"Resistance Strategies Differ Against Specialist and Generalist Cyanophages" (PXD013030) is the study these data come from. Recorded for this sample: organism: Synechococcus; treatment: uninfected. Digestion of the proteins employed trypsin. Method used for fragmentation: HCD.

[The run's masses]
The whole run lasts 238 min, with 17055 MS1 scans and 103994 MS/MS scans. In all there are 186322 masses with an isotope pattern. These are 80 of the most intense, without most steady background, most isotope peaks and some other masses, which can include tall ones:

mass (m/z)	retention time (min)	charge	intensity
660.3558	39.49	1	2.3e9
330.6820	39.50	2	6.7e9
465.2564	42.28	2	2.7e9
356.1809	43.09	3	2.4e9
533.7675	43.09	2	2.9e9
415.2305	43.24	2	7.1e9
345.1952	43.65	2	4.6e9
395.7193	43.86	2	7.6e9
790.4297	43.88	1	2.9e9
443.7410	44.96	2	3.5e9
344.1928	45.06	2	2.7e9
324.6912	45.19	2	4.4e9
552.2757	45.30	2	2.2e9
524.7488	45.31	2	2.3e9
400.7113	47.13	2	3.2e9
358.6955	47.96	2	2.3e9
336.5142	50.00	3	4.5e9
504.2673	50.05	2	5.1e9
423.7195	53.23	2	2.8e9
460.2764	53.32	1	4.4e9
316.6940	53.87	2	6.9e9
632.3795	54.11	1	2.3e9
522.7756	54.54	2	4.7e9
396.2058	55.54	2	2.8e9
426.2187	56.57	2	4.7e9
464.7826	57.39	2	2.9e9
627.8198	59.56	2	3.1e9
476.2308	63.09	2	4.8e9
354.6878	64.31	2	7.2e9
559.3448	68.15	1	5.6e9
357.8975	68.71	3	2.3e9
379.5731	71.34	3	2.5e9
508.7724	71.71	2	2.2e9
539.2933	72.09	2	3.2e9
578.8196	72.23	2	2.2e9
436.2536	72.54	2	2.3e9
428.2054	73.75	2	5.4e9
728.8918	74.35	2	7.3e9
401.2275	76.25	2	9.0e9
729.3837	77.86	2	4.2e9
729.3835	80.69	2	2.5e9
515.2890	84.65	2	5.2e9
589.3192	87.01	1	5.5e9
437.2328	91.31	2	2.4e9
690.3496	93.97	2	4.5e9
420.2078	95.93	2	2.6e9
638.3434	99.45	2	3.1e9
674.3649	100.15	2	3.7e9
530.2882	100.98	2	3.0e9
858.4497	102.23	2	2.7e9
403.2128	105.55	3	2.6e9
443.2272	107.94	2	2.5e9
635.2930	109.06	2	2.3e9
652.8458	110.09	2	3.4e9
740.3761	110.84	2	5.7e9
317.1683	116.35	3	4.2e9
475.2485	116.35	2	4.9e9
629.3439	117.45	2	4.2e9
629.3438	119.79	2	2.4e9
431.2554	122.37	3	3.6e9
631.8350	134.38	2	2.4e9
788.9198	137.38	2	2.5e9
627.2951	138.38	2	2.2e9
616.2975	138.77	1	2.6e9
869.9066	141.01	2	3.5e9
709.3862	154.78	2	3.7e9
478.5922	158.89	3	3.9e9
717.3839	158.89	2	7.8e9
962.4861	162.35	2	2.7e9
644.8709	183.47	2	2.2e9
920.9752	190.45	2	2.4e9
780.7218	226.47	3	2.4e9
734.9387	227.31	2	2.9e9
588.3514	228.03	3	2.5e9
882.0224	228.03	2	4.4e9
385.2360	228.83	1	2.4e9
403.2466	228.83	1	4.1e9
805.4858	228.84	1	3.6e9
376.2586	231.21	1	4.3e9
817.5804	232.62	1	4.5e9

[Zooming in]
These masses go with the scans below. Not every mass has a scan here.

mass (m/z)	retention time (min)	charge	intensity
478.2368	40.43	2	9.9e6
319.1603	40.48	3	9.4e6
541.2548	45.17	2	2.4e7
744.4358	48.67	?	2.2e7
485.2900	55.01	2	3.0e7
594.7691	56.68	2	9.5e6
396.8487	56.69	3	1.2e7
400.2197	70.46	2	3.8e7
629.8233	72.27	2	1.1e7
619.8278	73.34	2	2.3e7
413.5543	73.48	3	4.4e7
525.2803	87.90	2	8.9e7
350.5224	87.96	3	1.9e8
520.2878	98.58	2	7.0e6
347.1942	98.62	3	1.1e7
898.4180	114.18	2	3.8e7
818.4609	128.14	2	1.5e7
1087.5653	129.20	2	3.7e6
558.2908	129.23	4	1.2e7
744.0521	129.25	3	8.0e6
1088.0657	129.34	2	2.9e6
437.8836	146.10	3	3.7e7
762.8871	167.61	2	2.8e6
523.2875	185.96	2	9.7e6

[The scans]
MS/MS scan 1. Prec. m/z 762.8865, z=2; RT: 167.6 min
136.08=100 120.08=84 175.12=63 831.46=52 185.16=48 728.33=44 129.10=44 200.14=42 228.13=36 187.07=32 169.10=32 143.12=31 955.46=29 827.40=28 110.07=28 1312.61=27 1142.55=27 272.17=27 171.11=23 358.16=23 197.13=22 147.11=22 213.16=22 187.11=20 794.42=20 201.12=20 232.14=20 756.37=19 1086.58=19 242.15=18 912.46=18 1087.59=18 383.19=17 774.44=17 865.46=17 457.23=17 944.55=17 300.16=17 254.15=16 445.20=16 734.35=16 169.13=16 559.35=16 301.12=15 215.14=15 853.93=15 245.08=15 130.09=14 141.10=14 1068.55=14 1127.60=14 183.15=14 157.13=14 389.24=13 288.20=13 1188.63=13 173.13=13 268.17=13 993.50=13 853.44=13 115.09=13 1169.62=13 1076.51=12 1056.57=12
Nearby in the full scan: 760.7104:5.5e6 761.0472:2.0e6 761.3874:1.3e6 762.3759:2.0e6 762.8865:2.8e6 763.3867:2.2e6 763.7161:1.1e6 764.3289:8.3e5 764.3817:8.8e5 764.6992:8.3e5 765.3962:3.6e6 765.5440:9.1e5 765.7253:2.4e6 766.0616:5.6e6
Fragment assignments: y1 (175.12), y6 (728.33), y7 (827.40), y8 (955.46), y9 (1068.55), y11 (1312.61), b2 (213.16), b4 (457.23), a2 (185.16), int IDE (358.16), F immonium (120.08), Y immonium (136.08)
Likeliest peptide: VIDELQVGFAYDR
Certainty: 99%

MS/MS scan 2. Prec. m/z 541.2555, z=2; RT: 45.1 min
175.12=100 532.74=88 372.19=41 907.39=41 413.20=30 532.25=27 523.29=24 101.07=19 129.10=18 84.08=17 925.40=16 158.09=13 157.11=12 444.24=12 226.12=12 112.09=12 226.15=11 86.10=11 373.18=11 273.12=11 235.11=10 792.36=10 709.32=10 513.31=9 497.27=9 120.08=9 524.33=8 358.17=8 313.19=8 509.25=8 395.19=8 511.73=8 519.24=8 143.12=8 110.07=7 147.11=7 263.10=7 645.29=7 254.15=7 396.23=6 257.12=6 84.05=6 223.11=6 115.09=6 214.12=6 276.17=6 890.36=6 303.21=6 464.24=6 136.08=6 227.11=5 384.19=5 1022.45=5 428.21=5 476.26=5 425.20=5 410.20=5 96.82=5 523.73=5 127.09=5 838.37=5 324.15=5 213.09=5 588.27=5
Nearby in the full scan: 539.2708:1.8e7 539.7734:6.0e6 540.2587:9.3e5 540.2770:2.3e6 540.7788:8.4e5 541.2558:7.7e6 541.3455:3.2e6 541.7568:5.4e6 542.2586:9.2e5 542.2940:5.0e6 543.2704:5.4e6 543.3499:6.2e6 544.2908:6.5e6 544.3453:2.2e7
Fragment assignments: y1 (175.12), y7 (709.32), y8 (838.37), y9 (925.40), b3 (373.18), b6 (588.27), b7 (645.29), b8 (792.36), b9 (907.39), y1-H2O (157.11), y1-NH3 (158.09), y2-NH3 (273.12), b2-NH3 (227.11), b5-H2O++ (235.11), b9-NH3 (890.36), precursor-H2O++ (532.25), precursor-NH3++ (532.74), int FD (263.10), E-H2O immonium (84.05), R-NH3 immonium (112.09), F immonium (120.08)
Likeliest peptide: RSEGGTGFDR
Certainty: 99%

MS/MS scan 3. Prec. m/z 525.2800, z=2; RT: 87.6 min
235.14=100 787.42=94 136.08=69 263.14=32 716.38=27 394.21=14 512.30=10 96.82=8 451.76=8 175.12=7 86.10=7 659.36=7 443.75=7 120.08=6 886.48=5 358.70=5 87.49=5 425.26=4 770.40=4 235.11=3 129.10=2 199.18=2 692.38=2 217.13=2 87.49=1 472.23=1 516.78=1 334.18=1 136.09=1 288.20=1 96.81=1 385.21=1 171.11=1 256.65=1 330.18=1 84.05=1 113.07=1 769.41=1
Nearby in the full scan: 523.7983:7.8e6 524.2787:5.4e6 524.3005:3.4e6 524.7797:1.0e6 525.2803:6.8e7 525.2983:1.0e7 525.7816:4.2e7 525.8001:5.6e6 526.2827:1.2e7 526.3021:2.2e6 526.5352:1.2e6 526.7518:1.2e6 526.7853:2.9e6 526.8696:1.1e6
Fragment assignments: y1 (175.12), y2 (288.20), y3 (425.26), y4 (512.30), y4++ (256.65), y5 (659.36), y5++ (330.18), y6 (716.38), y6++ (358.70), y7 (787.42), y7++ (394.21), y8 (886.48), y8++ (443.75), b2 (263.14), b3 (334.18), y7-H2O (769.41), y7-NH3 (770.40), y7-H2O++ (385.21), a2 (235.14), int VA (171.11), int FS (235.11), L/I immonium (86.10), F immonium (120.08), Y immonium (136.08)
Likeliest peptide: YVAGFSHLR
Certainty: 99%

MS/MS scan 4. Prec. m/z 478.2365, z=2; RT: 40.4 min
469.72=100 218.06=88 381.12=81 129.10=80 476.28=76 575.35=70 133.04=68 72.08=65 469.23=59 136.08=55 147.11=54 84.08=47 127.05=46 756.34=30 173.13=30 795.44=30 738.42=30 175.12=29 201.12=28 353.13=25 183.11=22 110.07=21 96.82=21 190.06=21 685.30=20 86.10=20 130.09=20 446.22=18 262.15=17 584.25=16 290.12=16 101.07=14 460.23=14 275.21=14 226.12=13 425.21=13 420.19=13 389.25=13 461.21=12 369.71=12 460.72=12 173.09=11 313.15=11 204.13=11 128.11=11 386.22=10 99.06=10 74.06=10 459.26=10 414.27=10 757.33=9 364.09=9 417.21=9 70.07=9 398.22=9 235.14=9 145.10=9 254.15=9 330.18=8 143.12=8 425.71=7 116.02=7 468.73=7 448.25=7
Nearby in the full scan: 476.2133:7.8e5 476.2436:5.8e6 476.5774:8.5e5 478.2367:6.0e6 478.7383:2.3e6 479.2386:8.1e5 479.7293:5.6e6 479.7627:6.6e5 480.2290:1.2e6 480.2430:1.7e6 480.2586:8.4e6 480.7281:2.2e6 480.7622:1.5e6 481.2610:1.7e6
Fragment assignments: y1 (147.11), y2 (275.21), y3 (389.25), y4 (476.28), y5 (575.35), y6 (738.42), y6++ (369.71), y7 (795.44), y7++ (398.22), b2 (218.06), b3 (381.12), y1-H2O (129.10), y1-NH3 (130.09), y4-NH3 (459.26), a1 (133.04), a2 (190.06), a3 (353.13), precursor-H2O++ (469.23), precursor-NH3++ (469.72), int SNK (330.18), V immonium (72.08), K-NH3 immonium (84.08), Y immonium (136.08)
Likeliest peptide: C(cam)GYVSNKK
Certainty: 99%

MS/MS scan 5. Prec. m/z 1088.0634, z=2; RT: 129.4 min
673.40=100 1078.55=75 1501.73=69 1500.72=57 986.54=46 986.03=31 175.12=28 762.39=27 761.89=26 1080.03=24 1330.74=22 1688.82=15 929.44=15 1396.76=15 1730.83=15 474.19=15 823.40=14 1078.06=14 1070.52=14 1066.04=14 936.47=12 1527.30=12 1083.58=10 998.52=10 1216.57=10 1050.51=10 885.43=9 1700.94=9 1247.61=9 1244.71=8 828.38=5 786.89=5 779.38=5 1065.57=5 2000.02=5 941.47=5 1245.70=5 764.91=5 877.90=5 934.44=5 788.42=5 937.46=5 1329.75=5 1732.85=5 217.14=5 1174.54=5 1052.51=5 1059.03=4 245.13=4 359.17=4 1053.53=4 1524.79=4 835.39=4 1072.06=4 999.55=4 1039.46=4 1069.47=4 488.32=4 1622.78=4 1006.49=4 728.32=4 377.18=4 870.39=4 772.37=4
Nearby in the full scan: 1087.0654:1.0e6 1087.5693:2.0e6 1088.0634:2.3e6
Fragment assignments: y1 (175.12), y4 (488.32), y6 (673.40), y7 (788.42), y11 (1244.71), y17++ (986.03), b3 (359.17), b4 (474.19), b8 (929.44), b13 (1500.72), b14++ (779.38), b17-H2O++ (941.47), precursor-H2O++ (1078.06), precursor-NH3++ (1078.55), y17++ isotope (986.54), b13 isotope (1501.73)
Likeliest peptide: SDRDVNLESQLKDGQITVR with an M+2 precursor
Certainty: 99%

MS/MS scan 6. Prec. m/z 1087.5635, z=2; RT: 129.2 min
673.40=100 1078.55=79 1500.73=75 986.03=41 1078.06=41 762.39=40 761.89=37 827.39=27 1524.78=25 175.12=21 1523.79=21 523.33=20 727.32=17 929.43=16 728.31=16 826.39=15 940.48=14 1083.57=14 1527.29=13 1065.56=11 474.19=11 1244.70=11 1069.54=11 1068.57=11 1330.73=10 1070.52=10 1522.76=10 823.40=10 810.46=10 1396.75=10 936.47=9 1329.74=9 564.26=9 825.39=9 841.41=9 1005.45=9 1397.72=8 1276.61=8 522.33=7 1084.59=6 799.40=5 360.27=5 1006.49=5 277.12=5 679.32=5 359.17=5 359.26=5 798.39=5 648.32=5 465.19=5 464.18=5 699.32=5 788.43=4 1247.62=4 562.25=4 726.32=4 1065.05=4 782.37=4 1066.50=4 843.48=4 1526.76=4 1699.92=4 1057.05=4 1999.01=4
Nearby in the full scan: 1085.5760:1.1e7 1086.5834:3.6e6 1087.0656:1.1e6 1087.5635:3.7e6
Fragment assignments: y1 (175.12), y6 (673.40), y7 (788.43), y11 (1244.70), y15 (1699.92), y17++ (986.03), b3 (359.17), b4 (474.19), b8 (929.43), b13 (1500.73), b18 (1999.01), precursor-H2O++ (1078.06), precursor-NH3++ (1078.55)
Likeliest peptide: SDRDVNLESQLKDGQITVR with an M+1 precursor
Certainty: 80%

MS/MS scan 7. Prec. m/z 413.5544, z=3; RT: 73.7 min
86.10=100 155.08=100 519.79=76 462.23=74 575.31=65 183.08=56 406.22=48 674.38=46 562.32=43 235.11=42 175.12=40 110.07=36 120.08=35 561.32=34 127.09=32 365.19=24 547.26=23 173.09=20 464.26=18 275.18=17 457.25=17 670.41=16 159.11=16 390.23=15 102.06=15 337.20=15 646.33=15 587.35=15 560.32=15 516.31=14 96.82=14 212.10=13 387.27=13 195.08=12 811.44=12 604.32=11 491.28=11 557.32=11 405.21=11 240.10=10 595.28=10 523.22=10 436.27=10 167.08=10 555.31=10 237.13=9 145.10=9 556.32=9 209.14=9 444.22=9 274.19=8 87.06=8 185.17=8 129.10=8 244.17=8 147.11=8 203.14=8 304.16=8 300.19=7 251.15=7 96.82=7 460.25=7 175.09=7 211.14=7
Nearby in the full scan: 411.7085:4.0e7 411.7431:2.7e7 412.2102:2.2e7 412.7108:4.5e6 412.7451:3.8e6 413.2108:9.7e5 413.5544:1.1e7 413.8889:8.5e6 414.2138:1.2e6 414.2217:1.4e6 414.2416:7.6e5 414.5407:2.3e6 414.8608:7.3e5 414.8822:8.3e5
Fragment assignments: y1 (175.12), y2 (304.16), y3 (405.21), y4 (462.23), y5 (575.31), y6 (674.38), y7 (811.44), y7++ (406.22), y9++ (491.28), y10++ (519.79), y11++ (555.31), y4-H2O (444.22), b2-H2O (183.08), b3-H2O (240.10), b6-H2O (547.26), b7-H2O (646.33), a1 (102.06), a2 (173.09), int HV-CO (209.14), int HV (237.13), int LH (251.15), int GGLH (365.19), L/I immonium (86.10), H immonium (110.07)
Likeliest peptide: EAGGLHVIGTER
Certainty: 99%

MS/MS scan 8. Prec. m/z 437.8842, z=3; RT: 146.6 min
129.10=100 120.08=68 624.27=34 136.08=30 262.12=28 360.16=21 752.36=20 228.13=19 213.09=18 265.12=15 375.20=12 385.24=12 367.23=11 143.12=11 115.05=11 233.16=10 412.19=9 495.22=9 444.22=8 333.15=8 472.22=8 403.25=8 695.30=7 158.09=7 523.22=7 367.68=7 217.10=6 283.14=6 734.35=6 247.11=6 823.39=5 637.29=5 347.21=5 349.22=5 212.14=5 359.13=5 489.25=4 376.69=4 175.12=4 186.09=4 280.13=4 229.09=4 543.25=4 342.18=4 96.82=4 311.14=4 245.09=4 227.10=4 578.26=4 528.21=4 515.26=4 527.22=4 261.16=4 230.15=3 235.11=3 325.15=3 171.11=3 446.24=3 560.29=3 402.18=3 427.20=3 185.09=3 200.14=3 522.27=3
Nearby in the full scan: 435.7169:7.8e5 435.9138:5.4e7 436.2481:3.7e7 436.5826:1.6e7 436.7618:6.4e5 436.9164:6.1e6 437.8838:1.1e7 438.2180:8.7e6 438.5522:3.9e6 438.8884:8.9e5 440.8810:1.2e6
Fragment assignments: y6 (752.36), y6++ (376.69), y7 (823.39), b2 (115.05), b3 (228.13), b4 (375.20), b5 (489.25), b6 (560.29), y1-H2O (129.10), y4-H2O (522.27), y5-H2O (637.29), y6-H2O (734.35), y6-H2O++ (367.68), b5-NH3 (472.22), b6-NH3 (543.25), a3 (200.14), a4 (347.21), int FNA (333.15), int LFNA (446.24), F immonium (120.08), Y immonium (136.08)
Likeliest peptide: GGLFNAPDVYMK
Certainty: 40%

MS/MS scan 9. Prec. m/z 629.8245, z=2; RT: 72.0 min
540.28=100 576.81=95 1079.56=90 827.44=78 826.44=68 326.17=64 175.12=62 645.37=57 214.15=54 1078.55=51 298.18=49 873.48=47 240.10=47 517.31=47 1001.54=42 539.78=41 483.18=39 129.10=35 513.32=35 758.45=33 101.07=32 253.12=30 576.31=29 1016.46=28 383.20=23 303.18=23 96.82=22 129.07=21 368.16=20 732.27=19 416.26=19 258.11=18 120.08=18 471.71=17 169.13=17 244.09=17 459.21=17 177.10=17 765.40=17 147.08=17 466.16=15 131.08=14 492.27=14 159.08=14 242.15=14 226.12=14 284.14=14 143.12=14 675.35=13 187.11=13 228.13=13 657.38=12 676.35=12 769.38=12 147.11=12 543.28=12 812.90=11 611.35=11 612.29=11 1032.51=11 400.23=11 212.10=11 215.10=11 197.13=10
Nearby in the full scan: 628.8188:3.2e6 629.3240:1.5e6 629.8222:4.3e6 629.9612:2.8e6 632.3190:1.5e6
Fragment assignments: y1 (175.12), y2 (303.18), y3 (416.26), y4 (517.31), y5 (645.37), y6 (758.45), y7 (873.48), y8 (1001.54), b2 (258.11), y8-H2O++ (492.27), b2-H2O (240.10), b3-H2O (368.16), b4-H2O (483.18), Q immonium (101.07)
Likeliest peptide: EQQDLQTLQR
Certainty: 99%

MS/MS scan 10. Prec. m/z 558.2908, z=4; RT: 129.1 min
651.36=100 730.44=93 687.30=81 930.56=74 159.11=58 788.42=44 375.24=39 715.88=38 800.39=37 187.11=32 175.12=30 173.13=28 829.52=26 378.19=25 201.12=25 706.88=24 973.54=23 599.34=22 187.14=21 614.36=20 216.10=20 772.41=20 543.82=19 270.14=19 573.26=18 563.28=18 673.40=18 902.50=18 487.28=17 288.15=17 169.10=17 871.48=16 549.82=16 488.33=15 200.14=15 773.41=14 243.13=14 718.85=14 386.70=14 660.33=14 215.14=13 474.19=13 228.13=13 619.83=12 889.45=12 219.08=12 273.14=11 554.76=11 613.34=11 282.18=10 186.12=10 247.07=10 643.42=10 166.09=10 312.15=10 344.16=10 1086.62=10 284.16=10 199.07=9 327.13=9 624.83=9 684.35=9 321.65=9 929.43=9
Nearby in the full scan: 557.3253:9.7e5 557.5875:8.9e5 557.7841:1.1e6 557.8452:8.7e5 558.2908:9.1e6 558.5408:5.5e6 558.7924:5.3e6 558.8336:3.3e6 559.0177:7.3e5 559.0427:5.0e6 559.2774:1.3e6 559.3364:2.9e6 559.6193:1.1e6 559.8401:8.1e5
Fragment assignments: y1 (175.12), y3 (375.24), y6 (673.40), y7 (788.42), y8 (973.54), y8++ (487.28), y9 (1086.62), y9++ (543.82), y11++ (651.36), y12++ (715.88), b4 (474.19), b5 (573.26), b6 (687.30), b6++ (344.16), b7 (800.39), b8 (929.43), y10-NH3++ (599.34), y12-H2O++ (706.88), int TV-CO (173.13), int IT-CO (187.14), int NL-CO (200.14), int TV (201.12), int IT (215.14), int SQ (216.10), int NL (228.13), int LE (243.13)
Likeliest peptide: SDRDVNLESQLK(cam)DGQITVR
Certainty: 90%

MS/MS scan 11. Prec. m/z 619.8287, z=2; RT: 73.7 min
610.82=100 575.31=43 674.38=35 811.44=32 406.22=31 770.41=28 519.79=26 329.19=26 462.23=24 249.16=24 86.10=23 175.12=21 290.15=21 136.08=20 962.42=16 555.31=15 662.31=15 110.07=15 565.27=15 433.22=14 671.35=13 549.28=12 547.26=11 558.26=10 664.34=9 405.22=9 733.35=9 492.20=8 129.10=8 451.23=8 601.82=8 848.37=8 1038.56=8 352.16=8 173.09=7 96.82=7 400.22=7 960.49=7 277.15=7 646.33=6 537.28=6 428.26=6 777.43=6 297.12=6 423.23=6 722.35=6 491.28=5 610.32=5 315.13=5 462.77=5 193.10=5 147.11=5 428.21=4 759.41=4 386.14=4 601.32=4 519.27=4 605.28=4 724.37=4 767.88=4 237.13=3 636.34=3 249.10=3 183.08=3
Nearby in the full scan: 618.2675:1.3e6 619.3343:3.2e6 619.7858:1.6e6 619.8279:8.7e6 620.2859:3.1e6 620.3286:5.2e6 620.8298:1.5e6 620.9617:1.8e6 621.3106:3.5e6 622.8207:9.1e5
Same neutral mass as scan 7, at another charge and at about the same time. The peaks in common include scan 7's y4, y5, y6, y7, y7++, y9++, y10++ and y11++.
Fragment assignments: y1 (175.12), y4 (462.23), y5 (575.31), y6 (674.38), y7 (811.44), y7++ (406.22), y8++ (462.77), y9++ (491.28), y10 (1038.56), y10++ (519.79), y11++ (555.31), b4 (315.13), b5 (428.21), b6 (565.27), b7 (664.34), b8 (777.43), b2-H2O (183.08), b4-H2O (297.12), b6-H2O (547.26), b7-H2O (646.33), b8-H2O (759.41), a2 (173.09), a5 (400.22), a6 (537.28), a7 (636.34), precursor-H2O++ (610.82), int HV (237.13), L/I immonium (86.10), H immonium (110.07)
Likeliest peptide: EAGGLHVIGTER
Certainty: 99%

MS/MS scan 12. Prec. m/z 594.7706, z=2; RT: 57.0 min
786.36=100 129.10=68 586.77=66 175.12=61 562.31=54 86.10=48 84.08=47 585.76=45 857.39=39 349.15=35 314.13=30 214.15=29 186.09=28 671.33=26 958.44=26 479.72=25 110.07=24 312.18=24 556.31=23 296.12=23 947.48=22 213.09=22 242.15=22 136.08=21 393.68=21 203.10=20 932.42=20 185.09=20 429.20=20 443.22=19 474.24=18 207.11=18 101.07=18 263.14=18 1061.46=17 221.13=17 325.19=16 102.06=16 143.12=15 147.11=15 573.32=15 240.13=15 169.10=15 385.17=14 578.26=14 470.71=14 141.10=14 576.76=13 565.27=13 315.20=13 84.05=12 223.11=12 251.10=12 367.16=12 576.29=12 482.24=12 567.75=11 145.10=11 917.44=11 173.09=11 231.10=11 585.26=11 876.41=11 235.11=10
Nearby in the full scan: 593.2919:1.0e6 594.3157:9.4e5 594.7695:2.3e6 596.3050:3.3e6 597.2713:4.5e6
Fragment assignments: y1 (175.12), y2 (312.18), y3 (443.22), y4 (556.31), y5 (671.33), y6 (786.36), y6++ (393.68), y7 (857.39), y7++ (429.20), y8 (958.44), y8++ (479.72), b2 (231.10), y8-H2O++ (470.71), b2-H2O (213.09), b3-H2O (314.13), b4-H2O (385.17), a1 (102.06), a2 (203.10), precursor-H2O++ (585.76), int TA-CO (145.10), int TA (173.09), E-H2O immonium (84.05), L/I immonium (86.10), H immonium (110.07)
Likeliest peptide: ETTAN(deam)DLMHR
Certainty: 99%

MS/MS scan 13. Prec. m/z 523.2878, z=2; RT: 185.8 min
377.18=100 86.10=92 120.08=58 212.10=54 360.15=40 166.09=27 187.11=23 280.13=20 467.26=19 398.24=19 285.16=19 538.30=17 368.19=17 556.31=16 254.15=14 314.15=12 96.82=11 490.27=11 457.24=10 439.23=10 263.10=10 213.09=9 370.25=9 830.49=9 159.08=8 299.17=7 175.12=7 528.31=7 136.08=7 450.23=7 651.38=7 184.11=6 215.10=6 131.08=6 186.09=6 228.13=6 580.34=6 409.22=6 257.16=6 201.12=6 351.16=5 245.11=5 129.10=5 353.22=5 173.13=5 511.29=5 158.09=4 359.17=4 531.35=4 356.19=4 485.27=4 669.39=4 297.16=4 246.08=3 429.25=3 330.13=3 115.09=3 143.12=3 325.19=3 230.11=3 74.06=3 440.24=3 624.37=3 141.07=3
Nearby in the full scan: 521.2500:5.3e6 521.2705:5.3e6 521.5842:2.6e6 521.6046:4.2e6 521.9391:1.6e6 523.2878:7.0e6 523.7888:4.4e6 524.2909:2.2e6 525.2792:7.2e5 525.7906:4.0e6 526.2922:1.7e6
Fragment assignments: y1 (166.09), y2 (280.13), y3 (377.18), y4 (490.27), b2 (159.08), b6 (457.24), b7 (556.31), b8 (669.39), y2-NH3 (263.10), y3-H2O (359.17), y3-NH3 (360.15), b2-H2O (141.07), b3-H2O (254.15), b5-H2O (368.19), b6-H2O (439.23), b7-H2O (538.30), b8-H2O (651.38), a2 (131.08), a6 (429.25), a7 (528.31), int SI-CO (173.13), int PN-CO (184.11), int GGA (186.09), int SI (201.12), int PN (212.10), int IGG (228.13), int GGAV (285.16), int IGGA (299.17), int IPN (325.19), L/I immonium (86.10), F immonium (120.08)
Likeliest peptide: ASIGGAVIPNF
Certainty: 99%

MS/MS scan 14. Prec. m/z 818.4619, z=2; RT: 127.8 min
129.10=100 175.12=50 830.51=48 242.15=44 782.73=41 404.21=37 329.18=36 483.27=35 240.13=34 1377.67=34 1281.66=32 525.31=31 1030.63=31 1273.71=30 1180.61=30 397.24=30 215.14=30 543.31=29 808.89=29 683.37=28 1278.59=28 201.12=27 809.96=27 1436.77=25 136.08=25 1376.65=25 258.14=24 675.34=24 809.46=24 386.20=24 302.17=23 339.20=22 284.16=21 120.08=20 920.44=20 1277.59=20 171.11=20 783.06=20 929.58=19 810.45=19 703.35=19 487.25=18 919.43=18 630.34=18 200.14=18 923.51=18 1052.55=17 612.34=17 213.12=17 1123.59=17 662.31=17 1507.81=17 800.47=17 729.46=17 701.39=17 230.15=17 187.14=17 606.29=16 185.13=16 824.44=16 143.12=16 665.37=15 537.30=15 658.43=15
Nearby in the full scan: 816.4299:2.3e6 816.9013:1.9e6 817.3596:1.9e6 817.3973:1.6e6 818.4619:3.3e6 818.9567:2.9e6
Fragment assignments: y1 (175.12), y6 (658.43), y7 (729.46), y8 (830.51), y9 (929.58), y10 (1030.63), y13 (1273.71), y14 (1436.77), y15 (1507.81), b2 (200.14), b6 (606.29), precursor-H2O++ (809.46), int GSI-H2O (240.13), int GSI (258.14), int TVT-H2O (284.16), int TVT (302.17), int VTAG (329.18), Y immonium (136.08), precursor-H2O++ isotope (809.96)
Likeliest peptide: KAYGGETVTAGSILIR
Certainty: 90%

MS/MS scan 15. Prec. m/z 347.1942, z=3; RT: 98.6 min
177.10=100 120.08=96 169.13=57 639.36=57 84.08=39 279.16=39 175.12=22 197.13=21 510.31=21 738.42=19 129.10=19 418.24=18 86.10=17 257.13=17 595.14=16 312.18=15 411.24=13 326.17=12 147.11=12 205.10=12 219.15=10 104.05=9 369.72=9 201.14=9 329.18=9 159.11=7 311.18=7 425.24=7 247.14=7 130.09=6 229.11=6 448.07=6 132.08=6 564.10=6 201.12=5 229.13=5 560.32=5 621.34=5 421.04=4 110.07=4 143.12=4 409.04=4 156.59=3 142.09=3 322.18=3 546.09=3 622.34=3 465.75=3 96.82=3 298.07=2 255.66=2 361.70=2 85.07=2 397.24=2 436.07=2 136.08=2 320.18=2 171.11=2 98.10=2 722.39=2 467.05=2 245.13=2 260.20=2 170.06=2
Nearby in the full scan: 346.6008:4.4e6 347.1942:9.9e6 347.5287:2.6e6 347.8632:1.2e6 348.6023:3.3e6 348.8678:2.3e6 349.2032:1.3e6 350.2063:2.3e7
Fragment assignments: y1 (175.12), y2 (312.18), y2++ (156.59), y3 (411.24), y4 (510.31), y4++ (255.66), y5 (639.36), y5++ (320.18), y6 (738.42), y6++ (369.72), y7++ (418.24), y7+++ (279.16), b2 (205.10), y4-NH3++ (247.14), y5-H2O (621.34), y5-H2O++ (311.18), a2 (177.10), int PV-CO (169.13), int PV (197.13), int FP (245.13), int PVE (326.17), int PVEV (425.24), H immonium (110.07), F immonium (120.08)
Likeliest peptide: GFPVEVVHR
Certainty: 99%

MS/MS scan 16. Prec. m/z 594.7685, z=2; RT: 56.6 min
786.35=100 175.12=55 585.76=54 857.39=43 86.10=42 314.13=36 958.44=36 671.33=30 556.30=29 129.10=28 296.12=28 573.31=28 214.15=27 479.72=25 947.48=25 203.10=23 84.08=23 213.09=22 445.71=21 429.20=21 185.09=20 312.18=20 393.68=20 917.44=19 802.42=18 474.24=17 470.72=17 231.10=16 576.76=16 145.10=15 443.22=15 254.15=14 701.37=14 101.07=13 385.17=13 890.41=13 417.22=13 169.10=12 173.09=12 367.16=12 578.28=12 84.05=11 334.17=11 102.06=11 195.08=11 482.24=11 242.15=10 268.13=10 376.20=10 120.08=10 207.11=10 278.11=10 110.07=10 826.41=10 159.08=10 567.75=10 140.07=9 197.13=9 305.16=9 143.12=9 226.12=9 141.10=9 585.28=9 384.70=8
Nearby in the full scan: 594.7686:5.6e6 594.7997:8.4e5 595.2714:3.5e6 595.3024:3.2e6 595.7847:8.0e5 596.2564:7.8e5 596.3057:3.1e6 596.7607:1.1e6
The same precursor as scan 12 and at about the same time. Shared peaks include scan 12's y4, y5, y6, y6++, y7, y7++, y8 and y8++.
Fragment assignments: y1 (175.12), y2 (312.18), y3 (443.22), y4 (556.30), y5 (671.33), y6 (786.35), y6++ (393.68), y7 (857.39), y7++ (429.20), y8 (958.44), y8++ (479.72), b2 (231.10), y8-H2O++ (470.72), b2-H2O (213.09), b3-H2O (314.13), b4-H2O (385.17), a1 (102.06), a2 (203.10), precursor-H2O++ (585.76), int TA-CO (145.10), int TA (173.09), E-H2O immonium (84.05), L/I immonium (86.10), H immonium (110.07)
Likeliest peptide: ETTAN(deam)DLMHR
Certainty: 99%

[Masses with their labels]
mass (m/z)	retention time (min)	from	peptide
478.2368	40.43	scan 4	C(cam)GYVSNKK
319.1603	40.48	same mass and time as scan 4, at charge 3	C(cam)GYVSNKK
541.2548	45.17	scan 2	RSEGGTGFDR
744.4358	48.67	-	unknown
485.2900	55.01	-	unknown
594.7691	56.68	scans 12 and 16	ETTAN(deam)DLMHR
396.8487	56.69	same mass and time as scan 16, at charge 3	ETTAN(deam)DLMHR
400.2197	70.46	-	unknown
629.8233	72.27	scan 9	EQQDLQTLQR
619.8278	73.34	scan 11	EAGGLHVIGTER
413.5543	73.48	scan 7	EAGGLHVIGTER
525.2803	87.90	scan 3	YVAGFSHLR
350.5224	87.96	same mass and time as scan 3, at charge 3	YVAGFSHLR
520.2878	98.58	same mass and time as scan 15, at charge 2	GFPVEVVHR
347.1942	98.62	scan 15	GFPVEVVHR
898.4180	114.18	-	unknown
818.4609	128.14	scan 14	KAYGGETVTAGSILIR
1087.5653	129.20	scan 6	SDRDVNLESQLKDGQITVR with an M+1 precursor (uncertain)
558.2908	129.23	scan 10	SDRDVNLESQLK(cam)DGQITVR
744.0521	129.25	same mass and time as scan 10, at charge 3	SDRDVNLESQLK(cam)DGQITVR
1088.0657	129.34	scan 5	SDRDVNLESQLKDGQITVR with an M+2 precursor
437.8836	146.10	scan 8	GGLFNAPDVYMK (only a guess)
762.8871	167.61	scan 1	VIDELQVGFAYDR
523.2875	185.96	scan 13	ASIGGAVIPNF